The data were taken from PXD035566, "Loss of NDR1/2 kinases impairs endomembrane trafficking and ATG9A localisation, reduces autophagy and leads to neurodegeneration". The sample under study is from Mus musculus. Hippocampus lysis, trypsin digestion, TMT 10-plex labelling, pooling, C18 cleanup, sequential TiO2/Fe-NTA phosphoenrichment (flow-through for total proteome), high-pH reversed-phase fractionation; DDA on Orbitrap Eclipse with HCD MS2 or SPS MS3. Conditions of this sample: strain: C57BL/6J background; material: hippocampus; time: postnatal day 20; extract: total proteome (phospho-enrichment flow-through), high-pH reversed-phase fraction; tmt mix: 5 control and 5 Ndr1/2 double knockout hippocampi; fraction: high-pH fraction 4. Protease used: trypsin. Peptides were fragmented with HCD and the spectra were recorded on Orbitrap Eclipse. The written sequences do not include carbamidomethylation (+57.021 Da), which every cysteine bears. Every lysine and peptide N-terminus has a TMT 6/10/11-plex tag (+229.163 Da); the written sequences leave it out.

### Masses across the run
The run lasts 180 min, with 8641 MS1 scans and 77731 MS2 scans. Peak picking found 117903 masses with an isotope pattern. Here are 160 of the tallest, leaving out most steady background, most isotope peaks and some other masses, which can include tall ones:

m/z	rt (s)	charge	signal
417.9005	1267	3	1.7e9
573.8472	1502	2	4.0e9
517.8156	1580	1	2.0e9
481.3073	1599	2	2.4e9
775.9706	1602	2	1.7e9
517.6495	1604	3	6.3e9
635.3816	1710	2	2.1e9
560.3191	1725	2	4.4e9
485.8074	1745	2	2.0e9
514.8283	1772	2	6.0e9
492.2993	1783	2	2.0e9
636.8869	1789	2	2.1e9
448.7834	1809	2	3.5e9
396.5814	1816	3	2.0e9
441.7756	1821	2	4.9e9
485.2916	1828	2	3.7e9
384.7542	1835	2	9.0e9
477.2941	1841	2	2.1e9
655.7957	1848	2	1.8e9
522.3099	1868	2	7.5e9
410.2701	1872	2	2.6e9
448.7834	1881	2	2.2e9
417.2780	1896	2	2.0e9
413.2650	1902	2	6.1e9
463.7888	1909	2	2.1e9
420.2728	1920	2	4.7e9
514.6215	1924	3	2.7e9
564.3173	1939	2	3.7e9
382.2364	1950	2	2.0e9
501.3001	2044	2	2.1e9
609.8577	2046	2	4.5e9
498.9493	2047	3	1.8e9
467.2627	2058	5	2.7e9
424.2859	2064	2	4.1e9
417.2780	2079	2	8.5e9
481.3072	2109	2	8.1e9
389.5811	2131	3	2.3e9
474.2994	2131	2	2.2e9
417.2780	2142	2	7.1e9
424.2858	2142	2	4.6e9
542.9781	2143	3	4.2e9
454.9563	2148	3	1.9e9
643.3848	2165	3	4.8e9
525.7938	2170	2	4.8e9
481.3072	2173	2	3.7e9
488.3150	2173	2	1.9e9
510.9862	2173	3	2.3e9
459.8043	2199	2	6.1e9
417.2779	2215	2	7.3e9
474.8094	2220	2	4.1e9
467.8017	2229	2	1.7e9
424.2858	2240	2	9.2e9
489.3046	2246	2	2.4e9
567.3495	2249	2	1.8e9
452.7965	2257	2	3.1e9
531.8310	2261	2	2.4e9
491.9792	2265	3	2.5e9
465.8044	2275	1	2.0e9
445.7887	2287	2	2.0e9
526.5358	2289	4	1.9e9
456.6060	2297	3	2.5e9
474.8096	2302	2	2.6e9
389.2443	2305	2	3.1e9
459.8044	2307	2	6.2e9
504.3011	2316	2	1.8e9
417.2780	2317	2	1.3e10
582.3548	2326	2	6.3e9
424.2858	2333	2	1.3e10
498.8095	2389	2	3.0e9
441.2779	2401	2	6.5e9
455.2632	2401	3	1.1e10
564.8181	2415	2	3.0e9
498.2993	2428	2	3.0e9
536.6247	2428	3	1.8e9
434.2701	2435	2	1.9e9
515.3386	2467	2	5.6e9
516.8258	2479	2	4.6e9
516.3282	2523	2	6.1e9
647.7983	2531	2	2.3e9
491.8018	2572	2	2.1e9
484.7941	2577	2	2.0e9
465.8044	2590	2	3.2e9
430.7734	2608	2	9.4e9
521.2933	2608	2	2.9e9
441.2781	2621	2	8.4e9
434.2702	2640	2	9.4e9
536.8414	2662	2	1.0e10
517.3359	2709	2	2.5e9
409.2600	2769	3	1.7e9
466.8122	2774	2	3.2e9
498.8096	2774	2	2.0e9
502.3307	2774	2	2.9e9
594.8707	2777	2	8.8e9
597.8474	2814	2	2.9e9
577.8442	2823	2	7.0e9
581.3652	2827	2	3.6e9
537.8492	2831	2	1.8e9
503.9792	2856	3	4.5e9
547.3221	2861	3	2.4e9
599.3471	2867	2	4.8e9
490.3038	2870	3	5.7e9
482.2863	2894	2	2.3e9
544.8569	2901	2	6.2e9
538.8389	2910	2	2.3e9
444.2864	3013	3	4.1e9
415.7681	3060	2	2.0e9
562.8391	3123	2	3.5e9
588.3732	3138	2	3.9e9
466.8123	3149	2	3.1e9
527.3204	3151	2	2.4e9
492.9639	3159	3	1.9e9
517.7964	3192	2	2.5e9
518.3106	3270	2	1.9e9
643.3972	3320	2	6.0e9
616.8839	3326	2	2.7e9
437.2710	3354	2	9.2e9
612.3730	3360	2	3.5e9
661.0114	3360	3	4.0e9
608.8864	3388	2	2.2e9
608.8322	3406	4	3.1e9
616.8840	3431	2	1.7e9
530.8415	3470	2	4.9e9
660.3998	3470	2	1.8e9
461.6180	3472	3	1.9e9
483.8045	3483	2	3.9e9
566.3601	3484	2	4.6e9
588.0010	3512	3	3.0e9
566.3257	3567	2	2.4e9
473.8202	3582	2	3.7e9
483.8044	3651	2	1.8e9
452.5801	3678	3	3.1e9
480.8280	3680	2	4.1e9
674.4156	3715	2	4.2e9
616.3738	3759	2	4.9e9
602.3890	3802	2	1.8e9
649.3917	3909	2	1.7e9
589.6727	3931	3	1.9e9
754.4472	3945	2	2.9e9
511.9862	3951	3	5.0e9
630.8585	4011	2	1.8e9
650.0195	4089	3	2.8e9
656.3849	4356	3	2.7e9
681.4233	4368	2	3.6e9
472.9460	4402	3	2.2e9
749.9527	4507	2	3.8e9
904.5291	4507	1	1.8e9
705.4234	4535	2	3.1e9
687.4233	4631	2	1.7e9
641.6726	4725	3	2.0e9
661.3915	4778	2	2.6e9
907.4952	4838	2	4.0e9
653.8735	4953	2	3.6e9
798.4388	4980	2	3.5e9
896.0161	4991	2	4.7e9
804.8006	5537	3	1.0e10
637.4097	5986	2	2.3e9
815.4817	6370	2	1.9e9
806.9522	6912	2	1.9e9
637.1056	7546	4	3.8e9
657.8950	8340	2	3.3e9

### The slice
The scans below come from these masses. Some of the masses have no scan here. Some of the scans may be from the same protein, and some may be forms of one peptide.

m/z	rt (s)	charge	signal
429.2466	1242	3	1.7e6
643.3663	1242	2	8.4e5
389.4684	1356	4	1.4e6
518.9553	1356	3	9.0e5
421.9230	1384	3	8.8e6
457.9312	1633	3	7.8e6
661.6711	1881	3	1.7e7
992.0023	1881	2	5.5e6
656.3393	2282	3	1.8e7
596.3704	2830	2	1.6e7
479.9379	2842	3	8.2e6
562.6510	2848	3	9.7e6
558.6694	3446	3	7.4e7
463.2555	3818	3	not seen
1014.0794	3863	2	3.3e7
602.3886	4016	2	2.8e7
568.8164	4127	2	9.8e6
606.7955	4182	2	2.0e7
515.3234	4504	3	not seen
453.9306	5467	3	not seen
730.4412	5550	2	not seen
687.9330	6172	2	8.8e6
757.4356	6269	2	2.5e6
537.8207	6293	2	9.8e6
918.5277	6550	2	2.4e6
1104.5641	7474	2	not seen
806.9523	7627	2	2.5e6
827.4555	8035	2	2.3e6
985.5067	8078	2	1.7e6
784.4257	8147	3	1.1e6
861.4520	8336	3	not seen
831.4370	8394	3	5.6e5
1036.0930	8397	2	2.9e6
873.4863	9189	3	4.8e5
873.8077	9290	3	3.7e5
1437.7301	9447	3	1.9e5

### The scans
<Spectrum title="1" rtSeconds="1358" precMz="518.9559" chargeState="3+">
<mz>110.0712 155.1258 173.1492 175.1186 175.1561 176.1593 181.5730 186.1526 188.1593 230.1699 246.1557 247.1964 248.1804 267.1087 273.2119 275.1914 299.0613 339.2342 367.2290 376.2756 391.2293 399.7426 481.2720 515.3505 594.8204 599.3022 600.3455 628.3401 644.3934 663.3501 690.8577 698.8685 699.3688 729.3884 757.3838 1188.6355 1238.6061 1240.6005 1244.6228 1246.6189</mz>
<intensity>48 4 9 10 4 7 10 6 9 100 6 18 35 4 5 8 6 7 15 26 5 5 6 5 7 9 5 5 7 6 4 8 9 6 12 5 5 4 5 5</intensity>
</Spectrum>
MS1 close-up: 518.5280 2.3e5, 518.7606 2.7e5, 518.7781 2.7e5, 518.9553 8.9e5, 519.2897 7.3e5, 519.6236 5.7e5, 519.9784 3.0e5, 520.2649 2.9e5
Candidates:
* HGGFEHERK (prob. 99%)
From: Gasdermin-E (Gsdme, Q9Z2D3)
What each peak is: intact tag = 230.1699; imm H = 110.0712; y1 = 376.2756; b1 = 367.2290; b5 = 757.3838; y8^2+ = 594.8204; y3-17 = 644.3934; a1 = 339.2342; b3 = 481.2720; a5 = 729.3884; y4^2+ = 399.7426; y8 = 1188.6355; a4 = 600.3455; b4 = 628.3401; y2-17 = 515.3505; y4-17^2+ = 391.2293

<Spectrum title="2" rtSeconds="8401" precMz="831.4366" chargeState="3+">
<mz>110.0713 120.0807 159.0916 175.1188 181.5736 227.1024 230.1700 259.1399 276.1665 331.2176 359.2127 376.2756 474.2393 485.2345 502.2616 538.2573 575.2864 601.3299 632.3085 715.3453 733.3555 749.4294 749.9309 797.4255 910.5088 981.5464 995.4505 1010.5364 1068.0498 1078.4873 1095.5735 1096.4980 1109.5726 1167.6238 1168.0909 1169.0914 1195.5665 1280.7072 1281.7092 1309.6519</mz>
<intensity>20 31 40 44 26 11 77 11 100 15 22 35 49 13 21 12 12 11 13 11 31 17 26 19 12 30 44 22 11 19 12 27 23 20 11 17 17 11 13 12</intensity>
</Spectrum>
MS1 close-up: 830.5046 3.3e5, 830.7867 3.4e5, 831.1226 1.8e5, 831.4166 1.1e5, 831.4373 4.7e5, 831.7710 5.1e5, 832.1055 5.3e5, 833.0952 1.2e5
Candidates:
* EDTGTFDTVLWAIGRVPETR (prob. 99%)
From: Thioredoxin reductase 2, mitochondrial (Txnrd2, Q9JLT4)
What each peak is: y2 = 276.1665; intact tag = 230.1700; b2 = 474.2393; b7 = 995.4505; y1 = 175.1188; imm W = 159.0916; b5 = 733.3555; imm F = 120.0807; y9-17 = 981.5464; b8 = 1096.4980; y13^2+ 13C = 749.9309; b1 = 359.2127; y4 = 502.2616; y10-17 = 1167.6238; y7-17 = 797.4255; b8-18 = 1078.4873; y13^2+ = 749.4294; b9 = 1195.5665; a1 = 331.2176; y4-17 = 485.2345; y11-17 13C = 1281.7092; b4 = 632.3085; y8-17 = 910.5088; b3 = 575.2864; y11-17 = 1280.7072; int(PE) = 227.1024; y5 = 601.3299; b5-18 = 715.3453; y2-17 = 259.1399

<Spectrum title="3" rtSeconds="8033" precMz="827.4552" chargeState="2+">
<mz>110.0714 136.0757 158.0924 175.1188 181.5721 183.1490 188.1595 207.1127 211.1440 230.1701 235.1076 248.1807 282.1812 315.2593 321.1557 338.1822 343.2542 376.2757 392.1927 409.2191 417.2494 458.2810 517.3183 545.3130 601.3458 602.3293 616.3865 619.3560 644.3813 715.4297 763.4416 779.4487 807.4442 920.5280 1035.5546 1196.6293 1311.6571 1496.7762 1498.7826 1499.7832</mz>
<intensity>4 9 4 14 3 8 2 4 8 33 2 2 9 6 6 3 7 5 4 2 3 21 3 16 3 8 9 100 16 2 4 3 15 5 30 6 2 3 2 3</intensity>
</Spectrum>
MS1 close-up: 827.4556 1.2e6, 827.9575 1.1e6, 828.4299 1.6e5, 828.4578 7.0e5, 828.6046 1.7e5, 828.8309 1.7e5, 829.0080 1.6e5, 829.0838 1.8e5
Candidates:
* LDSVYLDPLAYR (prob. 99%)
From: Gasdermin-E (Gsdme, Q9Z2D3)
What each peak is: y5 = 619.3560; intact tag = 230.1701; b7 = 1035.5546; b2 = 458.2810; b4 = 644.3813; b3 = 545.3130; b5 = 807.4442; y1 = 175.1188; int(PLA) = 282.1812; imm Y = 136.0757; a4 = 616.3865; int(PL) = 211.1440; int(PL-28) = 183.1490; y5-17 = 602.3293; b1 = 343.2542; y2-17 = 321.1557; a1 = 315.2593; y10 = 1196.6293; b6 = 920.5280; int(AY-28) = 207.1127; y3-17 = 392.1927; y1-17 = 158.0924; y2 = 338.1822; a3 = 517.3183; a5 = 779.4487; y11 = 1311.6571; y3 = 409.2191; int(AY) = 235.1076

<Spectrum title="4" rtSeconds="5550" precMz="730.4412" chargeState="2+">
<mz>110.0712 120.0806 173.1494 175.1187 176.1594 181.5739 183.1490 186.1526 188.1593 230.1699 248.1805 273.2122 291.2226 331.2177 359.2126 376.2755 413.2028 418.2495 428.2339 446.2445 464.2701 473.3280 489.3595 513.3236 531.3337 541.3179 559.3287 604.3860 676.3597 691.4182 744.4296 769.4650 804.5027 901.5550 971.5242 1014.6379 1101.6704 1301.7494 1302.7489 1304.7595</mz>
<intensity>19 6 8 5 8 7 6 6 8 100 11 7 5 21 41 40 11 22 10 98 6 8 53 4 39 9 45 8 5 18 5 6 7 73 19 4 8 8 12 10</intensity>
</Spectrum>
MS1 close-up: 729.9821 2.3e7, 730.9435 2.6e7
Candidates:
* ESIPLSDLK (prob. 99%)
From: TBC domain-containing protein kinase-like protein (Tbck, Q8BM85)
What each peak is: intact tag = 230.1699; b2 = 446.2445; y6 = 901.5550; y2 = 489.3595; b3 = 559.3287; b1 = 359.2126; y1 = 376.2755; a3 = 531.3337; a2 = 418.2495; a1 = 331.2177; b7 = 971.5242; y4 = 691.4182; int(PLSD) = 413.2028; b2-18 = 428.2339; b3-18 = 541.3179; y8 = 1101.6704; y3 = 604.3860; y5 = 804.5027; b5 = 769.4650; y7 = 1014.6379

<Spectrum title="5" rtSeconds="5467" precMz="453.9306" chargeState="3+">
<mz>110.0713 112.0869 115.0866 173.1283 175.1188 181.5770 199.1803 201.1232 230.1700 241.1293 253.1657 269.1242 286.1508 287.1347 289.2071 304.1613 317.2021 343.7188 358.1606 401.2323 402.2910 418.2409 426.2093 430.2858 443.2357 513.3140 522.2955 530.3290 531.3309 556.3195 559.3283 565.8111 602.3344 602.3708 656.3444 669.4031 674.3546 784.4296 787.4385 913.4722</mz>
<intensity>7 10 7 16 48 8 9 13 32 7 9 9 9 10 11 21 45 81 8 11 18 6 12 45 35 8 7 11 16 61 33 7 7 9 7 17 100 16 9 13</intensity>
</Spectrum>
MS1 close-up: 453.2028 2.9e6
Candidates:
* SLEDLLRER (prob. 99%)
From: TBC domain-containing protein kinase-like protein (Tbck, Q8BM85)
What each peak is: b4 = 674.3546; y5^2+ = 343.7188; y4-17 = 556.3195; y1 = 175.1188; b1 = 317.2021; b2 = 430.2858; y3-17 = 443.2357; b3 = 559.3283; intact tag = 230.1700; y2 = 304.1613; a2 = 402.2910; y5-17 = 669.4031; y6-17 = 784.4296; a3 = 531.3309; y7-17 = 913.4722; a1 = 289.2071; y6^2+ = 401.2323; y2-17 = 287.1347; imm R-17 = 112.0869; b5 = 787.4385; y2-18 = 286.1508; int(LED) = 358.1606; y8^2+ = 522.2955; b4-18 = 656.3444

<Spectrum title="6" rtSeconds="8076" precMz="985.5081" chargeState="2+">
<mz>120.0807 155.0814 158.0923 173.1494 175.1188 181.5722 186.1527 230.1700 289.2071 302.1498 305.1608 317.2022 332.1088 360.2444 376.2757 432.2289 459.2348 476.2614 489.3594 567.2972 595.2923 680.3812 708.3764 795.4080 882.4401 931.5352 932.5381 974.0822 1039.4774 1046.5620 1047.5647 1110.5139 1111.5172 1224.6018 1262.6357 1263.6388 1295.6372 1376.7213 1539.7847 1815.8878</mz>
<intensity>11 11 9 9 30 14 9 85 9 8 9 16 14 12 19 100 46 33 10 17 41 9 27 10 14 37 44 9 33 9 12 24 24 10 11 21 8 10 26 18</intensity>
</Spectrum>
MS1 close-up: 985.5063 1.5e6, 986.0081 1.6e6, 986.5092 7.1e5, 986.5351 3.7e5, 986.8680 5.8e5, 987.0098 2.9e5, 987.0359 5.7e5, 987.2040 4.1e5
Candidates:
* SDYISEDALASLPGFR (prob. 99%)
From: Glycerophosphocholine cholinephosphodiesterase ENPP6 (Enpp6, Q8BGN3)
What each peak is: b2 = 432.2289; intact tag = 230.1700; y4-17 = 459.2348; b3 = 595.2923; y9 = 931.5352; b7 = 1039.4774; y4 = 476.2614; y1 = 175.1188; b4 = 708.3764; b8 13C = 1111.5172; b8 = 1110.5139; a3 = 567.2972; b1 = 317.2022; int(SED) = 332.1088; int(PG) = 155.0814; y12 = 1262.6357; imm F = 120.0807; b5 = 795.4080; a1 = 289.2071; y1-17 = 158.0923; y2-17 = 305.1608; y10 = 1046.5620; a4 = 680.3812; int(PGF) = 302.1498

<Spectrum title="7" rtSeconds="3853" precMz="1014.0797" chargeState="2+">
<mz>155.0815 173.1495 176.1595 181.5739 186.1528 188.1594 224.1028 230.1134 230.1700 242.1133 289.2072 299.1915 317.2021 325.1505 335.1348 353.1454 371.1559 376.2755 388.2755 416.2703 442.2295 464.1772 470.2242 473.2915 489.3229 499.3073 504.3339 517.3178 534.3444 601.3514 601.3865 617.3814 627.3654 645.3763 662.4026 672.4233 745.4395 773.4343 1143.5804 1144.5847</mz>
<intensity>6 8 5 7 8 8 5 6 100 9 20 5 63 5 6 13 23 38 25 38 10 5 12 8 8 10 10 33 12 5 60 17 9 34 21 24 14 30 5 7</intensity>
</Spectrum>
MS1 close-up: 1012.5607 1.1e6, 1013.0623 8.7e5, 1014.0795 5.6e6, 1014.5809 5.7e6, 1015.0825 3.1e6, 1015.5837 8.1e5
Candidates:
* SVTQQPGSEVIAPQK (prob. 99%)
From: Valine--tRNA ligase (Vars1, Q9Z1Q9)
What each peak is: intact tag = 230.1700; b1 = 317.2021; y3 = 601.3865; b2 = 416.2703; y1 = 376.2755; b4 = 645.3763; b3 = 517.3178; b5 = 773.4343; a2 = 388.2755; y4 = 672.4233; int(PGSE) = 371.1559; a1 = 289.2072; a4 = 617.3814; a5 = 745.4395; int(PGSEV) = 470.2242; y2 = 504.3339; b3-18 = 499.3073; int(PGS) = 242.1133; b4-18 = 627.3654; a3 = 489.3229; b9 13C = 1144.5847; int(PG) = 155.0815; int(TQ) = 230.1134; b9 = 1143.5804; int(PGS-18) = 224.1028

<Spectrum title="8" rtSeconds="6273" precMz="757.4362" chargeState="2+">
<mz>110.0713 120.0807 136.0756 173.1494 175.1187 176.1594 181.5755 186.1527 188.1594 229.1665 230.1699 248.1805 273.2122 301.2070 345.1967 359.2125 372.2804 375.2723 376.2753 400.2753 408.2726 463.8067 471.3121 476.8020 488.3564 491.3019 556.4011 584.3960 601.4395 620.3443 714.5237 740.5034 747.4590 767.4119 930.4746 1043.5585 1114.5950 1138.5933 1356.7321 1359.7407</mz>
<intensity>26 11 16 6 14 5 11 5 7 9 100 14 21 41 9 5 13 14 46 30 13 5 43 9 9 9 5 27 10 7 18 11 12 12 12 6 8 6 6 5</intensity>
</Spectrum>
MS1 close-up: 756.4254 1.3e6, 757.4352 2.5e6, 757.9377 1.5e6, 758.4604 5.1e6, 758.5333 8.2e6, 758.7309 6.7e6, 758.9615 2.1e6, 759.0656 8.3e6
Candidates:
* AVALYFEDK (prob. 99%)
From: E3 ubiquitin-protein ligase TRIM33 (Trim33, Q99PP7)
What each peak is: intact tag = 230.1699; y1 = 376.2753; b3 = 471.3121; b1 = 301.2070; b2 = 400.2753; b4 = 584.3960; a1 = 273.2122; imm Y = 136.0756; a2 = 372.2804; b5 = 747.4590; y5 = 930.4746; y4 = 767.4119; imm F = 120.0807; y2 = 491.3019; y7 = 1114.5950; y3 = 620.3443; y6 = 1043.5585; b8 = 1138.5933; a4 = 556.4011

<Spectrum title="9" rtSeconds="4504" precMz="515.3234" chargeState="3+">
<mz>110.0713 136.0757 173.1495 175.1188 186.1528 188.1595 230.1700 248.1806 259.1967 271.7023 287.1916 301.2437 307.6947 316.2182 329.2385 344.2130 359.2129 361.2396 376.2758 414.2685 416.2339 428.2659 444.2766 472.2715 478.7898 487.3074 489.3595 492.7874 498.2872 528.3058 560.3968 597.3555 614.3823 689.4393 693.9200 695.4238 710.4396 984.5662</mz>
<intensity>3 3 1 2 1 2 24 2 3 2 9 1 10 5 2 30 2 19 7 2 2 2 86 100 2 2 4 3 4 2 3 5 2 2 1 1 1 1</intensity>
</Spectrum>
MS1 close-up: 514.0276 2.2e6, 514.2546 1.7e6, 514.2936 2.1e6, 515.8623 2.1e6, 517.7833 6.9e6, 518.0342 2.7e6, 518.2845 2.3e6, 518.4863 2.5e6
Candidates:
* RLDIQEALK (prob. 90%)
From: SWI/SNF-related matrix-associated actin-dependent regulator of chromatin subfamily D member 1 (Smarcd1, Q61466)
What each peak is: intact tag = 230.1700; b3^2+ = 307.6947; y1 = 376.2758; b3-17 = 597.3555; y2 = 489.3595; y3 = 560.3968; b6^2+ = 492.7874; b3 = 614.3823; y4 = 689.4393; b5^2+ = 428.2659; b7^2+ = 528.3058; b4-17 = 710.4396; b6 = 984.5662

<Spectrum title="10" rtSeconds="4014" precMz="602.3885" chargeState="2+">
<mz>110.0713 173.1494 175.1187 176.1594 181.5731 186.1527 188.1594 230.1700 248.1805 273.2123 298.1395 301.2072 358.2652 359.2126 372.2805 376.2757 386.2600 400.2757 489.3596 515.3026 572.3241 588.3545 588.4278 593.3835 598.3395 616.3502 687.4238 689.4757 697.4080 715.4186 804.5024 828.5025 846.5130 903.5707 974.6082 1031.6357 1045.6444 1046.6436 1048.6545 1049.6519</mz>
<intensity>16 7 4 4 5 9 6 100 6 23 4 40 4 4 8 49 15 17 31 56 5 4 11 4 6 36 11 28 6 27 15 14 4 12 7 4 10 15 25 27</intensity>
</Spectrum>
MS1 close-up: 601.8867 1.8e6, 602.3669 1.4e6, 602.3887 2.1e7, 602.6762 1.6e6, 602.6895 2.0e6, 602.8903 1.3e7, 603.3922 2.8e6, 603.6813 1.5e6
Candidates:
* AVDTVLK (prob. 99%)
From: Glycerophosphocholine cholinephosphodiesterase ENPP6 (Enpp6, Q8BGN3)
What each peak is: intact tag = 230.1700; b3 = 515.3026; y1 = 376.2757; b1 = 301.2072; b4 = 616.3502; y2 = 489.3596; y4 = 689.4757; b5 = 715.4186; a1 = 273.2123; b2 = 400.2757; y5 = 804.5024; b6 = 828.5025; y6 = 903.5707; a5 = 687.4238; y3 = 588.4278; a2 = 372.2805; b5-18 = 697.4080; b4-18 = 598.3395; y1-18 = 358.2652; a4 = 588.3545; p-18^2+ = 593.3835

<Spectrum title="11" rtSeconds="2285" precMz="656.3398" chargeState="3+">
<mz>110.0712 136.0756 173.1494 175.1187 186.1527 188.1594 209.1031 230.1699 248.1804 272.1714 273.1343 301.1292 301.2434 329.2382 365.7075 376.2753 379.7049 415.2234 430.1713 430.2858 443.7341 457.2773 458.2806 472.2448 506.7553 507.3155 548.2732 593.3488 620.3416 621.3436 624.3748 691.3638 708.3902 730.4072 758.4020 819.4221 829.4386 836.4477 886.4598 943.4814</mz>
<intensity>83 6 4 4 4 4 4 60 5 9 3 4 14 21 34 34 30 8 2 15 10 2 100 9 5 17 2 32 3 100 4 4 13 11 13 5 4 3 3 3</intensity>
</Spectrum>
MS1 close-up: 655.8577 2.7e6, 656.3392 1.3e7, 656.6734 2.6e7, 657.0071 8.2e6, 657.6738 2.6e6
Candidates:
* VEYHAGGSTQNSMK (prob. 99%)
From: Adenosine kinase (Adk, P55264)
What each peak is: b3 = 621.3436; b2 = 458.2806; imm H = 110.0712; intact tag = 230.1699; y1 = 376.2753; a3 = 593.3488; b4^2+ = 379.7049; b1 = 329.2382; y2 = 507.3155; a2 = 430.2858; a1 = 301.2434; y4 = 708.3902; b4 = 758.4020; a4 = 730.4072; b6^2+ = 443.7341; b7^2+ = 472.2448; b5^2+ = 415.2234; imm Y = 136.0756; y5-17 = 819.4221; b8-18^2+ = 506.7553; b5 = 829.4386; int(HA) = 209.1031; int(YH) = 301.1292; y4-17 = 691.3638; int(YH-28) = 273.1343; b7 = 943.4814; b6 = 886.4598; y5 = 836.4477; int(EYH) = 430.1713

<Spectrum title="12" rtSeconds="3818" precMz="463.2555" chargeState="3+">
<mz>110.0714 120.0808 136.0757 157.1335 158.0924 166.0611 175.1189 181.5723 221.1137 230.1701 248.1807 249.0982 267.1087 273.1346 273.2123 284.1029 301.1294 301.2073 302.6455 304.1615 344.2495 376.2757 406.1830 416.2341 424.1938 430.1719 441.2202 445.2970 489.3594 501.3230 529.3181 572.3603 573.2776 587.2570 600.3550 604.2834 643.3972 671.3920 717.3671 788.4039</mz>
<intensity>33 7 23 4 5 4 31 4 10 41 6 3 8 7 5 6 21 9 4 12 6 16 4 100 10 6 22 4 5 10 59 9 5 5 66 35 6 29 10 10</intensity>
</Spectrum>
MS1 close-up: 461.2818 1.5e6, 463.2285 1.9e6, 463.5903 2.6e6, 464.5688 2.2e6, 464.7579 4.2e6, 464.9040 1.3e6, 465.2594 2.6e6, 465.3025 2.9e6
Candidates:
* ADLAAIYHER (prob. 99%)
From: Glycerophosphocholine cholinephosphodiesterase ENPP6 (Enpp6, Q8BGN3)
What each peak is: b2 = 416.2341; b4 = 600.3550; b3 = 529.3181; intact tag = 230.1701; y4 = 604.2834; imm H = 110.0714; y1 = 175.1189; b5 = 671.3920; imm Y = 136.0757; y3 = 441.2202; int(YH) = 301.1294; y2 = 304.1615; y3-17 = 424.1938; y3^2+ = 221.1137; y5 = 717.3671; a3 = 501.3230; y6 = 788.4039; a4 = 572.3603; b1 = 301.2073; int(HE) = 267.1087; int(YH-28) = 273.1346; int(YHE) = 430.1719; a5 = 643.3972; y4-17 = 587.2570; y1-17 = 158.0924; a1 = 273.2123; y4^2+ = 302.6455; int(HE-18) = 249.0982

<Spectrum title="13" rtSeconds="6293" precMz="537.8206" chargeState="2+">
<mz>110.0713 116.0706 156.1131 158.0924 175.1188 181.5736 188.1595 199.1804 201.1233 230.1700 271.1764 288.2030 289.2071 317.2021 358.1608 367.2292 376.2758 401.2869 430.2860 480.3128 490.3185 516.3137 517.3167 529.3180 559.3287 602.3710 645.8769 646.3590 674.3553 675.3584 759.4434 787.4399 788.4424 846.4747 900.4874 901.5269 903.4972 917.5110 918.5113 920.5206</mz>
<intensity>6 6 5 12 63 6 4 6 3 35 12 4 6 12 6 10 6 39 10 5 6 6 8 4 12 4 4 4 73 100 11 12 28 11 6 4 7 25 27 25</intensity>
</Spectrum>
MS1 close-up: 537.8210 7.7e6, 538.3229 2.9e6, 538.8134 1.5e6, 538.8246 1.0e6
Against scan 5, this peptide measures about 285.14 Da lighter. Shared peaks include that scan's b1, b2, b3, b4, b5 and y1.
Candidates:
* SLEDLLR (prob. 90%)
From: TBC domain-containing protein kinase-like protein (Tbck, Q8BM85) (or a close relative)
What each peak is: b4 = 674.3553; y1 = 175.1188; y3 = 401.2869; intact tag = 230.1700; b5 = 787.4399; y2-17 = 271.1764; y1-17 = 158.0924; b1 = 317.2021; b3 = 559.3287; a5 = 759.4434; b2 = 430.2860; y4 = 516.3137; int(LED) = 358.1608; a1 = 289.2071; a4 = 646.3590; y2 = 288.2030

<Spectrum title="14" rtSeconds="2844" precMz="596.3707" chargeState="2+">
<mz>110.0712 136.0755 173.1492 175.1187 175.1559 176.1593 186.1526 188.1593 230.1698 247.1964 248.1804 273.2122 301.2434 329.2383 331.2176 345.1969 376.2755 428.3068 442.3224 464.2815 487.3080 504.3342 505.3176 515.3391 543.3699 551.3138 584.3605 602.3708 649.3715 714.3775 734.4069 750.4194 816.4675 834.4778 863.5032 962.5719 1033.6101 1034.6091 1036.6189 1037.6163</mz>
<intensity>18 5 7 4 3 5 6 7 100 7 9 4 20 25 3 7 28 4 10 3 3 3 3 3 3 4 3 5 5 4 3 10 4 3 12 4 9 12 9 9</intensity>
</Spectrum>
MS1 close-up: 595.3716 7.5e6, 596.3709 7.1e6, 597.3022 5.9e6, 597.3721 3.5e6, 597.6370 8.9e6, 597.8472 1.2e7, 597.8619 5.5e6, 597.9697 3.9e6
Candidates:
* VLTGSEK (prob. 99%)
From: Phospholipid-transporting ATPase ABCA1 (Abca1, P41233)
What each peak is: intact tag = 230.1698; y1 = 376.2755; b1 = 329.2383; a1 = 301.2434; y6 = 863.5032; y5 = 750.4194; b2 = 442.3224; y4 = 649.3715; b6 = 816.4675; b3 = 543.3699; y2 = 505.3176; y2-18 = 487.3080

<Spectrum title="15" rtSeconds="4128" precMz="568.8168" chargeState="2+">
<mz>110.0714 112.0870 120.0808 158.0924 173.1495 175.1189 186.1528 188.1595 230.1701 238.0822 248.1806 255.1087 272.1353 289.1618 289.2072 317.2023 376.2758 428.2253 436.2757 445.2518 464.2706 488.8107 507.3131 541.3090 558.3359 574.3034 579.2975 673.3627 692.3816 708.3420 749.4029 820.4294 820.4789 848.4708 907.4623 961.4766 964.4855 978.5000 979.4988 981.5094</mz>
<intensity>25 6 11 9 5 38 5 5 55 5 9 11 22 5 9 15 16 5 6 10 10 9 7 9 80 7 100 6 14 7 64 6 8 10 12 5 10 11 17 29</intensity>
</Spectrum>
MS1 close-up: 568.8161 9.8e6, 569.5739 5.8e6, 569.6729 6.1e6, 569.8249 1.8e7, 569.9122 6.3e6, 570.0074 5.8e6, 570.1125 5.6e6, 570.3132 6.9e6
Candidates:
* SFDIGVNR (prob. 99%)
From: Glycerophosphocholine cholinephosphodiesterase ENPP6 (Enpp6, Q8BGN3)
What each peak is: b3 = 579.2975; y5 = 558.3359; b5 = 749.4029; intact tag = 230.1701; y1 = 175.1189; y2-17 = 272.1353; b1 = 317.2023; b4 = 692.3816; imm F = 120.0808; b6 = 848.4708; y4 = 445.2518; b2 = 464.2706; y1-17 = 158.0924; y5-17 = 541.3090; a1 = 289.2072; a6 = 820.4789; y7 = 820.4294; y6 = 673.3627; a2 = 436.2757; imm R-17 = 112.0870; y4-17 = 428.2253; y2 = 289.1618

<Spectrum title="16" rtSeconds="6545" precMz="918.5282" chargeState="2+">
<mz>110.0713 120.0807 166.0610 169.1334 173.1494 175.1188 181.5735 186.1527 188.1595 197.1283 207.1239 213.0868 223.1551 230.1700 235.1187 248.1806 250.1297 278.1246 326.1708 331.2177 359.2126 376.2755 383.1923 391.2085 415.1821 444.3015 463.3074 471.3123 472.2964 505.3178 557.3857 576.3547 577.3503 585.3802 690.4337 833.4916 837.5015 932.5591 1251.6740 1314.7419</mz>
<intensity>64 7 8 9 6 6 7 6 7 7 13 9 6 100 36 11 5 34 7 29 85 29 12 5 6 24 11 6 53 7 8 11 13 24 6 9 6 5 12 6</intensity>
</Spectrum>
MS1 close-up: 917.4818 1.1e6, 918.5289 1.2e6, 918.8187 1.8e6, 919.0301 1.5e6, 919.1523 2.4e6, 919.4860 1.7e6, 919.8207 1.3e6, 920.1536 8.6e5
Candidates:
* EIIPTSEFINSK (prob. 99%)
From: E3 ubiquitin-protein ligase TRIP12 (Trip12, G5E870)
What each peak is: intact tag = 230.1700; b1 = 359.2126; b2 = 472.2964; y1 = 376.2755; a1 = 331.2177; a2 = 444.3015; b3 = 585.3802; y3 = 577.3503; y9 = 1251.6740; y2 = 463.3074; a3 = 557.3857; imm F = 120.0807; int(PTSE) = 415.1821; y5 = 837.5015; y4 = 690.4337

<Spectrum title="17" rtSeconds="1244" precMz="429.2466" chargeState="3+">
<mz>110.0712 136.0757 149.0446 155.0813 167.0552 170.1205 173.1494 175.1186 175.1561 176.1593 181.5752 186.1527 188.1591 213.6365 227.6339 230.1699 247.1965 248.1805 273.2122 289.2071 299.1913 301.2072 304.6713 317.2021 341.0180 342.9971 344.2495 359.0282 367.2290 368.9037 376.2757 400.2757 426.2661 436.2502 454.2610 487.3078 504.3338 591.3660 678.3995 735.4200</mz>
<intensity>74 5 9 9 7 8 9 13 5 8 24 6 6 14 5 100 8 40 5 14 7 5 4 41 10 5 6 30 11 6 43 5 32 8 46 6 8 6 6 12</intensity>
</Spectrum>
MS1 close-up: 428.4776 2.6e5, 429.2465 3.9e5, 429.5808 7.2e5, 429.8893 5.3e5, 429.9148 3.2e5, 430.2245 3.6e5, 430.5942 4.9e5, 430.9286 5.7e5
Candidates:
* SHPGSSQK (prob. 99%)
From: Phospholipid-transporting ATPase ABCA1 (Abca1, P41233)
What each peak is: intact tag = 230.1699; imm H = 110.0712; b2 = 454.2610; y1 = 376.2757; b1 = 317.2021; a2 = 426.2661; a1 = 289.2071; y5 = 735.4200; int(PG) = 155.0813; b2-18 = 436.2502; y2 = 504.3338; y3 = 591.3660; y4 = 678.3995; y2-17 = 487.3078; b2^2+ = 227.6339; b4^2+ = 304.6713

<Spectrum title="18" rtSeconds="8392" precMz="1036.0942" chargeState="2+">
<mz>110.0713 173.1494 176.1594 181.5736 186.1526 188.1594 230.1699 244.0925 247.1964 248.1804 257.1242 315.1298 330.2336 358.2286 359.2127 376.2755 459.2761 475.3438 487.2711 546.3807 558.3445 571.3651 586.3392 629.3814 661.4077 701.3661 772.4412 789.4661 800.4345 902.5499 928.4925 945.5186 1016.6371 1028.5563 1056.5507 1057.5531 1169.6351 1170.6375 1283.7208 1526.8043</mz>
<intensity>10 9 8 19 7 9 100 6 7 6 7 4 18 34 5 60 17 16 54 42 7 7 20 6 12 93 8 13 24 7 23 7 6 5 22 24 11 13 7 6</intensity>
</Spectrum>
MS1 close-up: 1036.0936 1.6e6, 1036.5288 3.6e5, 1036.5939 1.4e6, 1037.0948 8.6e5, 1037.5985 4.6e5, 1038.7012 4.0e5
Candidates:
* QEVDVQQLIQDAVK (prob. 99%)
From: Gasdermin-E (Gsdme, Q9Z2D3)
What each peak is: intact tag = 230.1699; b4 = 701.3661; y1 = 376.2755; b2 = 487.2711; y3 = 546.3807; b1 = 358.2286; b7 13C = 1057.5531; b5 = 800.4345; b6 = 928.4925; b7 = 1056.5507; b3 = 586.3392; a1 = 330.2336; a2 = 459.2761; y2 = 475.3438; y5 = 789.4661; b8 13C = 1170.6375; y4 = 661.4077; b8 = 1169.6351; y5-17 = 772.4412; y6 = 902.5499; a3 = 558.3445; int(QQ) = 257.1242; int(QD) = 244.0925; a7 = 1028.5563; int(QDA) = 315.1298

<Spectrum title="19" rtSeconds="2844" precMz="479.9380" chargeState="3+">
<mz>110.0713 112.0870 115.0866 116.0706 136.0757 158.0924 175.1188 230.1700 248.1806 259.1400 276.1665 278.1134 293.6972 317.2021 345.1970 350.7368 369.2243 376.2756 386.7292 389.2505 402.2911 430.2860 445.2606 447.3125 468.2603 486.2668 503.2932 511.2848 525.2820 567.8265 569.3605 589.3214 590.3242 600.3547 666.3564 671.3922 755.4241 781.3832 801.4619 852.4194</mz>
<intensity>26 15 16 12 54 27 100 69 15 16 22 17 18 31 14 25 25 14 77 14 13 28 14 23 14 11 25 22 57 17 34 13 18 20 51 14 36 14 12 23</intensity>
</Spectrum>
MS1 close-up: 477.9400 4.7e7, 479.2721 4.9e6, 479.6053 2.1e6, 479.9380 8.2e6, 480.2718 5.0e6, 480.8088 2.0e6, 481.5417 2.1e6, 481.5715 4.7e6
Candidates:
* SLRADYNLTR (prob. 99%)
From: Valine--tRNA ligase (Vars1, Q9Z1Q9)
What each peak is: y1 = 175.1188; b5^2+ = 386.7292; intact tag = 230.1700; b7^2+ = 525.2820; imm Y = 136.0757; y5 = 666.3564; b5-17 = 755.4241; b3-17 = 569.3605; b1 = 317.2021; b2 = 430.2860; y1-17 = 158.0924; y4 = 503.2932; y7 = 852.4194; y2 = 276.1665; b3^2+ = 293.6972; int(YN) = 278.1134; y2-17 = 259.1400; imm R-17 = 112.0870; y3 = 389.2505; y6 = 781.3832; b6^2+ = 468.2603; a2 = 402.2911; y4-17 = 486.2668

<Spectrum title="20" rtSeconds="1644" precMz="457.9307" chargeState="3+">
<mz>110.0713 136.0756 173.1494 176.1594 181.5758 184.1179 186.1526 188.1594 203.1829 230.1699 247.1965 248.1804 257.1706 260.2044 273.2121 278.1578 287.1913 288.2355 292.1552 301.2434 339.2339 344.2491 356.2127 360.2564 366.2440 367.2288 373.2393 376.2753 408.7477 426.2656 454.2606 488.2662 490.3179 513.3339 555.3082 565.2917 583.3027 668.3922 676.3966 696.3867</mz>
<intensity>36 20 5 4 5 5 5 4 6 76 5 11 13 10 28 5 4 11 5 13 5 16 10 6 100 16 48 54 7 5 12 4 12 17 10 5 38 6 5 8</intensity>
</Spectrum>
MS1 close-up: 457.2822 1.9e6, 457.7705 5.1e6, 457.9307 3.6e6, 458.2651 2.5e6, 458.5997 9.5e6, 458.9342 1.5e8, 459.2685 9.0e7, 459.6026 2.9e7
Candidates:
* HSEIYHK (prob. 99%)
From: Glycerophosphocholine cholinephosphodiesterase ENPP6 (Enpp6, Q8BGN3)
What each peak is: intact tag = 230.1699; y1 = 376.2753; b3 = 583.3027; imm H = 110.0713; imm Y = 136.0756; y2 = 513.3339; b1 = 367.2288; y2^2+ = 257.1706; b2 = 454.2606; a3 = 555.3082; b4 = 696.3867; a4 = 668.3922; a2 = 426.2656; b3^2+ = 292.1552; b3-18 = 565.2917; a1 = 339.2339; y3 = 676.3966; b1^2+ = 184.1179

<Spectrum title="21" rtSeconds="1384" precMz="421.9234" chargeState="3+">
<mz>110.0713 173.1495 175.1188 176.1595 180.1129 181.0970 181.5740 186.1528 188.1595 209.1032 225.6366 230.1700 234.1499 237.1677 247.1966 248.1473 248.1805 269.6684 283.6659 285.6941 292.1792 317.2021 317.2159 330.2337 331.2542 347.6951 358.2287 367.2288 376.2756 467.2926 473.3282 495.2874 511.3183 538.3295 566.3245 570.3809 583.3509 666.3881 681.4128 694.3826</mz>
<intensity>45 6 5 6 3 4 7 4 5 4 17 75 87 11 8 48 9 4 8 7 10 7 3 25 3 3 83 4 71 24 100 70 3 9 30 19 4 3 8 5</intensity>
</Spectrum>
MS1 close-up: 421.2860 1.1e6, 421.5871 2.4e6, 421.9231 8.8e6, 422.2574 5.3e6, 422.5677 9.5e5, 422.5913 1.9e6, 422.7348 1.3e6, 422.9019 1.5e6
Candidates:
* QHAQPPK (prob. 98%)
From: TBC domain-containing protein kinase-like protein (Tbck, Q8BM85)
What each peak is: y2 = 473.3282; b1 = 358.2287; intact tag = 230.1700; y1 = 376.2756; b2 = 495.2874; b2^2+ = 248.1473; imm H = 110.0713; b3 = 566.3245; a1 = 330.2337; a2 = 467.2926; y3 = 570.3809; y2^2+ = 237.1677; a3 = 538.3295; y4-17 = 681.4128; b3^2+ = 283.6659; y3^2+ = 285.6941; b4 = 694.3826; int(HA) = 209.1032; b4^2+ = 347.6951; a4 = 666.3881

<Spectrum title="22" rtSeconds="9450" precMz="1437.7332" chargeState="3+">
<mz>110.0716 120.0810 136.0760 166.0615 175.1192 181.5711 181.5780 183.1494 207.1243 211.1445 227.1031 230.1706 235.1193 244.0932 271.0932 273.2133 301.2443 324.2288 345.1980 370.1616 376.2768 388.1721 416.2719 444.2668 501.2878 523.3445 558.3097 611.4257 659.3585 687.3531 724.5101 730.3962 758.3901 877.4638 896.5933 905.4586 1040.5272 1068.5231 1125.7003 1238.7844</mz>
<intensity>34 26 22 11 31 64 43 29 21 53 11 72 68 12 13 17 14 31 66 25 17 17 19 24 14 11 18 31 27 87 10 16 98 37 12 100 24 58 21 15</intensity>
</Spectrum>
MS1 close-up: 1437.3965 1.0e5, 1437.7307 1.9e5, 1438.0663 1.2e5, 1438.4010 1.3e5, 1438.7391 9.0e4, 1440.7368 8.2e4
Candidates:
* DVGGEAFYPLLEDDQSNLPHSNSNNELSAAATLPLIIR selected as M+1 (prob. 85%)
From: TBC domain-containing protein kinase-like protein (Tbck, Q8BM85)
What each peak is: b7 = 905.4586; b6 = 758.3901; b5 = 687.3531; intact tag = 230.1706; int(PH) = 235.1193; b1 = 345.1980; b8 = 1068.5231; int(PL) = 211.1445; a7 = 877.4638; imm H = 110.0716; y5 = 611.4257; int(PLL) = 324.2288; y1 = 175.1192; int(PL-28) = 183.1494; a5 = 659.3585; imm F = 120.0810; a8 = 1040.5272; b2 = 444.2668; imm Y = 136.0760; y11 = 1125.7003; int(PH-28) = 207.1243; a2 = 416.2719; b4 = 558.3097; a6 = 730.3962; y12 = 1238.7844; b3 = 501.2878; int(DQ) = 244.0932; y8 = 896.5933; y6 = 724.5101

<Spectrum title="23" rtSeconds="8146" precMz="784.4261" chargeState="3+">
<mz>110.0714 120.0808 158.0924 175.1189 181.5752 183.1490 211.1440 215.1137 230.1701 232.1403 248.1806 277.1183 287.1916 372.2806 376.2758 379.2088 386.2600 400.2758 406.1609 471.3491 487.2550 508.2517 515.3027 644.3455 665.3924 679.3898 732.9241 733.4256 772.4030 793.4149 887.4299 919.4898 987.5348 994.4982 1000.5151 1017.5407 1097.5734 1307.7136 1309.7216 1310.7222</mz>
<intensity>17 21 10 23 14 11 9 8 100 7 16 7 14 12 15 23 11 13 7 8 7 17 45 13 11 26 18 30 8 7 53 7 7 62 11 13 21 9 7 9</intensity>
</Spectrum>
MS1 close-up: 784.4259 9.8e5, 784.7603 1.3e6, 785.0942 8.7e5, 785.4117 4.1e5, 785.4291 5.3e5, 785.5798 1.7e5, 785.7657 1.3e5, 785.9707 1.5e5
Candidates:
* GLDEQDLKPLFEEFGR (prob. 99%)
From: CUGBP Elav-like family member 6 (Celf6, Q7TN33)
What each peak is: intact tag = 230.1701; y8 = 994.4982; b6 = 887.4299; b3 = 515.3027; y10^2+ 13C = 733.4256; b8^2+ = 679.3898; y1 = 175.1189; y3 = 379.2088; imm F = 120.0808; y10^2+ = 732.9241; y4 = 508.2517; b1 = 287.1916; b4 = 644.3455; b2 = 400.2758; a2 = 372.2806; int(PL-28) = 183.1490; b7 = 1000.5151; y1-17 = 158.0924; int(PL) = 211.1440; y2-17 = 215.1137; b5 = 772.4030; int(LK) = 471.3491; int(PLFE) = 487.2550; y2 = 232.1403; int(FEE) = 406.1609; int(FE) = 277.1183

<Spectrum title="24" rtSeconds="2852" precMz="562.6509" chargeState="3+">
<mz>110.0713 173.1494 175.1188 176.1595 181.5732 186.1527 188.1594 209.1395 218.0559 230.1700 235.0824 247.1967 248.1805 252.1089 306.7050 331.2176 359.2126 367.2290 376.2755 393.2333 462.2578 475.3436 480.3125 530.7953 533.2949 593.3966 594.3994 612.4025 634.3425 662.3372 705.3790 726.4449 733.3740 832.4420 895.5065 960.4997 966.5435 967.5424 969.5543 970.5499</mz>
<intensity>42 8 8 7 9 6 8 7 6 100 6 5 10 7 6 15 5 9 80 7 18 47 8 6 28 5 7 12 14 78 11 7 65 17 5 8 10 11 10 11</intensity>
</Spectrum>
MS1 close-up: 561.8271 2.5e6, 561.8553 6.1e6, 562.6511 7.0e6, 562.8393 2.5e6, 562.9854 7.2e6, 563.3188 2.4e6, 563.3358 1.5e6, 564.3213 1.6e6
Candidates:
* TMAEAVQNHVK (prob. 99%)
From: Thioredoxin reductase 2, mitochondrial (Txnrd2, Q9JLT4)
What each peak is: intact tag = 230.1700; y1 = 376.2755; b4 = 662.3372; b5 = 733.3740; y2 = 475.3436; imm H = 110.0713; b3 = 533.2949; b2 = 462.2578; b6 = 832.4420; b1 = 331.2176; a4 = 634.3425; y3 = 612.4025; a5 = 705.3790; b7 = 960.4997; int(NH) = 252.1089; y4 = 726.4449; y3^2+ = 306.7050

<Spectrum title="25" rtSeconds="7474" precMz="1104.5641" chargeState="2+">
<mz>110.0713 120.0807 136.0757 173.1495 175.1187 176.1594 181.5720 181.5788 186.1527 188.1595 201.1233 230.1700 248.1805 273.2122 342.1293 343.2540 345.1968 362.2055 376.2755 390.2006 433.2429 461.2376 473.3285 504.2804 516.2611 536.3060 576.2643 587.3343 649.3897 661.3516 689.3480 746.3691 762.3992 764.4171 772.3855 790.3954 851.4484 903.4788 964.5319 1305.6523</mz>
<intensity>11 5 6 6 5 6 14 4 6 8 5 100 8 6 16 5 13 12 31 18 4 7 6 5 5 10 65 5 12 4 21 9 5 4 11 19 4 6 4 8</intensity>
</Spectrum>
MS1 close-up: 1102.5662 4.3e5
Candidates:
* CADLTLPEDISDLCK (prob. 99%)
From: TBC domain-containing protein kinase-like protein (Tbck, Q8BM85)
What each peak is: intact tag = 230.1700; b3 = 576.2643; y1 = 376.2755; b4 = 689.3480; b5 = 790.3954; b1 = 390.2006; int(PED) = 342.1293; y3 = 649.3897; a1 = 362.2055; b5-18 = 772.3855; y2 = 536.3060; y9 = 1305.6523; b2 = 461.2376; b6 = 903.4788; a5 = 762.3992; int(IS) = 201.1233; y5 = 851.4484; a2 = 433.2429; y4 = 764.4171; y6 = 964.5319; a4 = 661.3516

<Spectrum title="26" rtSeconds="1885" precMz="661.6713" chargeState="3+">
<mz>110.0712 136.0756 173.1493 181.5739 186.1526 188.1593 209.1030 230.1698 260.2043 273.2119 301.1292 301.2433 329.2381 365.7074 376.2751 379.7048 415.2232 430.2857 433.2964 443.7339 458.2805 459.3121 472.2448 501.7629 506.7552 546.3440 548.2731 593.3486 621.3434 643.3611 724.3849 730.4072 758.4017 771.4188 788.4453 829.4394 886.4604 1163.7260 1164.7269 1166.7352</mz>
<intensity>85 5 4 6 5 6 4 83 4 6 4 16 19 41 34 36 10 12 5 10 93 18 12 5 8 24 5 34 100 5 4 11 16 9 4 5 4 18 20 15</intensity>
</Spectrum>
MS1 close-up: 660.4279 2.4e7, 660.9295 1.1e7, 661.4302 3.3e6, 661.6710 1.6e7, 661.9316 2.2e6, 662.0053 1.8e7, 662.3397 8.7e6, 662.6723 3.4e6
Against scan 11, the neutral mass is about 15.99 Da heavier. Shared peaks include scan 11's b4, b4^2+, b5, b5^2+, b6, b6^2+, b7^2+ and y1. Moved by the same mass: that scan's y4 to 724.3849.
Candidates:
* VEYHAGGSTQNSM[+15.9949]K (prob. 99%)
From: Adenosine kinase (Adk, P55264)
What each peak is: b3 = 621.3434; b2 = 458.2805; imm H = 110.0712; intact tag = 230.1698; b4^2+ = 379.7048; y1 = 376.2751; a3 = 593.3486; y3-64 = 546.3440; b1 = 329.2381; y2-64 = 459.3121; a1 = 301.2433; b4 = 758.4017; a2 = 430.2857; b7^2+ = 472.2448; a4 = 730.4072; b5^2+ = 415.2232; b6^2+ = 443.7339; b8-18^2+ = 506.7552; b5 = 829.4394; imm Y = 136.0756; int(YH) = 301.1292; y5-64 = 788.4453; b6 = 886.4604; int(HA) = 209.1030; y4 = 724.3849

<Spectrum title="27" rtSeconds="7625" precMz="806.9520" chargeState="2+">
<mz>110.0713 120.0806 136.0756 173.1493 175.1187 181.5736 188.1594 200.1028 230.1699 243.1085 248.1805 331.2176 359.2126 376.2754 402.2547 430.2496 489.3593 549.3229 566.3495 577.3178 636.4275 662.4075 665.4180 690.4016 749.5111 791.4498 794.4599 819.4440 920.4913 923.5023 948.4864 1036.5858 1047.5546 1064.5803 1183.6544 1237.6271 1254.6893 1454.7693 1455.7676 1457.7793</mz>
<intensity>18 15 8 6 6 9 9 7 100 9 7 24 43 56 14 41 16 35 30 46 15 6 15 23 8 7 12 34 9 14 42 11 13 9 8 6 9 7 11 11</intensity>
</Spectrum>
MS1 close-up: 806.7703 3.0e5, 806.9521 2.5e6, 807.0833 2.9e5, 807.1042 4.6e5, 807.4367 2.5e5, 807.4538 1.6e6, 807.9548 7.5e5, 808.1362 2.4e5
Candidates:
* EAFLEEVW[+3.9949]K (prob. 90%)
From: Valine--tRNA ligase (Vars1, Q9Z1Q9)
What each peak is: intact tag = 230.1699; y1 = 376.2754; b3 = 577.3178; b1 = 359.2126; b6 = 948.4864; b2 = 430.2496; a3 = 549.3229; b5 = 819.4440; y2 = 566.3495; a1 = 331.2176; b4 = 690.4016; imm F = 120.0806; y3 = 665.4180; y5 = 923.5023; a2 = 402.2547; b7 = 1047.5546; y4 = 794.4599; y6 = 1036.5858; a6 = 920.4913; y8 = 1254.6893; y7 = 1183.6544; a5 = 791.4498; a4 = 662.4075; b8 = 1237.6271

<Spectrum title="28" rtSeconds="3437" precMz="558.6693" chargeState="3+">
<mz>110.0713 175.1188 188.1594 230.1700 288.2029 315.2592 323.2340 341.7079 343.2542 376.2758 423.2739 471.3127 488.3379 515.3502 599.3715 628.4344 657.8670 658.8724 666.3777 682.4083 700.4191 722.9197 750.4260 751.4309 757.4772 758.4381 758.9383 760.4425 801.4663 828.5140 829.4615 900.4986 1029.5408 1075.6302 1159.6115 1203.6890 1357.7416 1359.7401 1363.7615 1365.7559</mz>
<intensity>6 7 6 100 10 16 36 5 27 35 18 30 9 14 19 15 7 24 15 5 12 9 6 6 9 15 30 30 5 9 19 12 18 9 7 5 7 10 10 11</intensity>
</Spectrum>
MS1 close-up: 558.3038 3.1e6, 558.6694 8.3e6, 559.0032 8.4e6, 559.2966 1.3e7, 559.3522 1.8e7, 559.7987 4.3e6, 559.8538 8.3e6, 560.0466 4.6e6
Candidates:
* LQQTEAELRK (prob. 99%)
From: Valine--tRNA ligase (Vars1, Q9Z1Q9)
What each peak is: intact tag = 230.1700; y3^2+ = 323.2340; y1 = 376.2758; b2 = 471.3127; b1 = 343.2542; b3 = 599.3715; b5 = 829.4615; b7 = 1029.5408; y5^2+ = 423.2739; a1 = 315.2592; y3-17 = 628.4344; y9^2+ = 666.3777; y2-17 = 515.3502; b6 = 900.4986; b4 = 700.4191; y4-17 = 757.4772; y5-17 = 828.5140; y7 = 1075.6302; y9-17^2+ = 657.8670; y8 = 1203.6890; a5 = 801.4663; b4-18 = 682.4083

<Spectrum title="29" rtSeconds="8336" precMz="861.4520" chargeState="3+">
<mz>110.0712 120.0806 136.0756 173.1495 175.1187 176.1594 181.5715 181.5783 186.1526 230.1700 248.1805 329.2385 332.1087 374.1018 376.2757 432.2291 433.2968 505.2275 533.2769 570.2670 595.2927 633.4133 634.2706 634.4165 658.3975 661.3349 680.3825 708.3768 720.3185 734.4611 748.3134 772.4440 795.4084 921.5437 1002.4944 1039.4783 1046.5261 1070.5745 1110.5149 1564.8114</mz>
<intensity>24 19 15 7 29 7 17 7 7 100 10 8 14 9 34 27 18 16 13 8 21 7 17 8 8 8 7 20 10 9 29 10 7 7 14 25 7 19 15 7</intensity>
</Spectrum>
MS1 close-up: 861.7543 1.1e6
Candidates:
* SDYISEDALASLPGFREIVNR selected as M+1 (prob. 85%)
* SDYISEDALASLPGFREIVN[+0.9840]R (prob. 5%)
Either deamidation, or the instrument picked a heavier isotope.
From: Glycerophosphocholine cholinephosphodiesterase ENPP6 (Enpp6, Q8BGN3)
What each peak is for the first candidate: intact tag = 230.1700; y1 = 175.1187; b2 = 432.2291; b7 = 1039.4783; b3 = 595.2927; b4 = 708.3768; y9-17 = 1070.5745; imm F = 120.0806; imm Y = 136.0756; b8 = 1110.5149; int(SED) = 332.1087; b5 = 795.4084; a4 = 680.3825

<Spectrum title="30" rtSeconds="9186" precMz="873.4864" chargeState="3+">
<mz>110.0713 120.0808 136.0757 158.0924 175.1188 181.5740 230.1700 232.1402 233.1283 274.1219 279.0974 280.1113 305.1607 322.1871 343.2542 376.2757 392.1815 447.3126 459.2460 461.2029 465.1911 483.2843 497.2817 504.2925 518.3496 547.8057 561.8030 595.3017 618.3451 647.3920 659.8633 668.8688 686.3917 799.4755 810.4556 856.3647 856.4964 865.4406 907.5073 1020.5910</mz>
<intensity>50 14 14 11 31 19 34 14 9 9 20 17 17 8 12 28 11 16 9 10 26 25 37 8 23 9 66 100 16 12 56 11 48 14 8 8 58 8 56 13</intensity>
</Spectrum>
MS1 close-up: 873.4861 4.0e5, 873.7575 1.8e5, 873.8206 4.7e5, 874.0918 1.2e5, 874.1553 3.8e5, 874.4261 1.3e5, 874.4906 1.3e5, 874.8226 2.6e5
Candidates:
* LVEDIGHELTYVLPYEAAK (prob. 99%)
From: Phospholipid-transporting ATPase ABCA1 (Abca1, P41233)
What each peak is: b8^2+ = 561.8030; b6 = 856.4964; y6 = 907.5073; b10-18^2+ = 659.8633; imm H = 110.0713; b4 = 686.3917; b7^2+ = 497.2817; intact tag = 230.1700; y1 = 376.2757; y3 = 518.3496; y2 = 447.3126; b9^2+ = 618.3451; imm Y = 136.0757; b5 = 799.4755; y7 = 1020.5910; b1 = 343.2542; y4 = 647.3920; b10^2+ = 668.8688; int(PYEA) = 461.2029; y5 = 810.4556

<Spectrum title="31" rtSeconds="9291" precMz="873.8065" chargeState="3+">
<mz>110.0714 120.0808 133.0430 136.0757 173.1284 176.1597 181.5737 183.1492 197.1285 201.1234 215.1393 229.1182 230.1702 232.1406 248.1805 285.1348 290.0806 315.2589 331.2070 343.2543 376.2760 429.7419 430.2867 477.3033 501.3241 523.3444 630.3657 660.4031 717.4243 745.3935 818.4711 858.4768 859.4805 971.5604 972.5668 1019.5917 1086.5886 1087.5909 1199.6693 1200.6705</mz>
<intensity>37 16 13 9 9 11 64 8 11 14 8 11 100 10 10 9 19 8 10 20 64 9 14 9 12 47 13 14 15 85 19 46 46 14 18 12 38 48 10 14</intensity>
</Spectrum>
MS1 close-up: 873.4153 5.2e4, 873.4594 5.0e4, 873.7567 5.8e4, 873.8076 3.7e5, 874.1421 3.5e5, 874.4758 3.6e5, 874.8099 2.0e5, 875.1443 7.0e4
Candidates:
* ISAEDLIDLCELTVTGHFK (prob. 99%)
From: TBC domain-containing protein kinase-like protein (Tbck, Q8BM85)
What each peak is: intact tag = 230.1702; b5 = 745.3935; y1 = 376.2760; b8 13C = 1087.5909; y2 = 523.3444; b6 13C = 859.4805; b6 = 858.4768; b8 = 1086.5886; imm H = 110.0714; b1 = 343.2543; y5 = 818.4711; int(CE) = 290.0806; imm F = 120.0808; y4 = 717.4243; b2 = 430.2867; y3 = 660.4031; b7 = 971.5604; int(TV) = 201.1234; b9 13C = 1200.6705; imm C(cam) = 133.0430; b4 = 630.3657; b3 = 501.3241; int(DL) = 229.1182; int(LT-18) = 197.1285; b9 = 1199.6693; int(TV-28) = 173.1284; int(HF) = 285.1348; int(LT) = 215.1393; a1 = 315.2589

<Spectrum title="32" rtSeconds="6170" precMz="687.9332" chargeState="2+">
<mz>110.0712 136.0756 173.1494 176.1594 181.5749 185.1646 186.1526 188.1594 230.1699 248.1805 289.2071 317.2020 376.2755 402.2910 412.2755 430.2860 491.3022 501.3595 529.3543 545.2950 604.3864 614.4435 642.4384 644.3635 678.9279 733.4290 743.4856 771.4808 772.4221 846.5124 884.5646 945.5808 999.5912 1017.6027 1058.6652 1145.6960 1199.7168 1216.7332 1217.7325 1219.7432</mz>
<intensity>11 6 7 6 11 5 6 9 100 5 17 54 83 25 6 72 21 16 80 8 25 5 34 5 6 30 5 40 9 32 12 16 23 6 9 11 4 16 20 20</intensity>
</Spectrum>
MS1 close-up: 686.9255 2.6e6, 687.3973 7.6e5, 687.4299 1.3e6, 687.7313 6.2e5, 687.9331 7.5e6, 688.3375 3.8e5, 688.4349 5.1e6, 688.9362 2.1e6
Candidates:
* SLVIELDK (prob. 99%)
From: SWI/SNF-related matrix-associated actin-dependent regulator of chromatin subfamily D member 1 (Smarcd1, Q61466) (or a close relative)
What each peak is: intact tag = 230.1699; y1 = 376.2755; b3 = 529.3543; b2 = 430.2860; b1 = 317.2020; b5 = 771.4808; b4 = 642.4384; y5 = 846.5124; y4 = 733.4290; y3 = 604.3864; a2 = 402.2910; b7 = 999.5912; y2 = 491.3022; a1 = 289.2071; a3 = 501.3595; y6 = 945.5808; b6 = 884.5646; y7 = 1058.6652; p-18^2+ = 678.9279; b2-18 = 412.2755; a5 = 743.4856; a4 = 614.4435

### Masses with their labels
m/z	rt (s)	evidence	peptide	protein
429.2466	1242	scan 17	SHPGSSQK	Abca1
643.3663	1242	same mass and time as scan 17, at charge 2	SHPGSSQK	Abca1
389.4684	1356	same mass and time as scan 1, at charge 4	HGGFEHERK	Gsdme
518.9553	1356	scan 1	HGGFEHERK	Gsdme
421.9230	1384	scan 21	QHAQPPK	Tbck
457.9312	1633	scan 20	HSEIYHK	Enpp6
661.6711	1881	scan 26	VEYHAGGSTQNSM[+15.9949]K	Adk
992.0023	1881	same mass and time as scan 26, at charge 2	VEYHAGGSTQNSM[+15.9949]K	Adk
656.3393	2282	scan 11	VEYHAGGSTQNSMK	Adk
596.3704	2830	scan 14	VLTGSEK	Abca1
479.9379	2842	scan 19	SLRADYNLTR	Vars1
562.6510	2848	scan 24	TMAEAVQNHVK	Txnrd2
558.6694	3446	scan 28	LQQTEAELRK	Vars1
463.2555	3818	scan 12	ADLAAIYHER	Enpp6
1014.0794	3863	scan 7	SVTQQPGSEVIAPQK	Vars1
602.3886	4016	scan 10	AVDTVLK	Enpp6
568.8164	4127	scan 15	SFDIGVNR	Enpp6
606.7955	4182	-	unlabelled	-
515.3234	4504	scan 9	RLDIQEALK	Smarcd1
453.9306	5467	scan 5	SLEDLLRER	Tbck
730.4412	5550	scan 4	ESIPLSDLK	Tbck
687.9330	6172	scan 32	SLVIELDK	Smarcd1 (or a close relative)
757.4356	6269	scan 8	AVALYFEDK	Trim33
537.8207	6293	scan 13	SLEDLLR	Tbck (or a close relative)
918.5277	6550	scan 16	EIIPTSEFINSK	Trip12
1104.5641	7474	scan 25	CADLTLPEDISDLCK	Tbck
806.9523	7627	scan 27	EAFLEEVW[+3.9949]K	Vars1
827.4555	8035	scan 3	LDSVYLDPLAYR	Gsdme
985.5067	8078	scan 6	SDYISEDALASLPGFR	Enpp6
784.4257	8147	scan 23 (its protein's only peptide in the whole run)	GLDEQDLKPLFEEFGR	Celf6 (rests on one peptide)
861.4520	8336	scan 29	SDYISEDALASLPGFREIVNR selected as M+1	Enpp6
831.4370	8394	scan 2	EDTGTFDTVLWAIGRVPETR	Txnrd2
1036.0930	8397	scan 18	QEVDVQQLIQDAVK	Gsdme
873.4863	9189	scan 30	LVEDIGHELTYVLPYEAAK	Abca1
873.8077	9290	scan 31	ISAEDLIDLCELTVTGHFK	Tbck
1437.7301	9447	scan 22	DVGGEAFYPLLEDDQSNLPHSNSNNELSAAATLPLIIR selected as M+1	Tbck

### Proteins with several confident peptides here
- Scans 1, 3 and 18: 3 peptides of Gasdermin-E (Gsdme, Q9Z2D3). These scans cover residues 121-134 and 241-261 of its 512 residues.
- Scans 2 and 24: 2 peptides of Thioredoxin reductase 2, mitochondrial (Txnrd2, Q9JLT4). These scans cover residues 127-137 and 304-323 of its 524 residues.
- Scans 4, 5, 13, 21, 22, 25 and 31: 7 peptides of TBC domain-containing protein kinase-like protein (Tbck, Q8BM85). These scans cover residues 77-85, 296-310, 394-431, 712-718, 748-756 and 763-781 of its 893 residues. 1 of the peptides could also come from a close relative.
- Scans 6, 10, 12, 15, 20 and 29: 6 peptides of Glycerophosphocholine cholinephosphodiesterase ENPP6 (Enpp6, Q8BGN3). These scans cover residues 36-56, 102-109, 182-191, 212-218 and 283-289 of its 440 residues.
- Scans 7, 19, 27 and 28: 4 peptides of Valine--tRNA ligase (Vars1, Q9Z1Q9). These scans cover residues 215-229, 409-417, 1119-1128 and 1242-1251 of its 1263 residues.
- Scans 9 and 32: 2 peptides of SWI/SNF-related matrix-associated actin-dependent regulator of chromatin subfamily D member 1 (Smarcd1, Q61466). These scans cover residues 165-173 and 239-246 of its 515 residues. 1 of the peptides could also come from a close relative.
- Scans 14, 17 and 30: 3 peptides of Phospholipid-transporting ATPase ABCA1 (Abca1, P41233). These scans cover residues 607-613, 874-881 and 1196-1214 of its 2261 residues.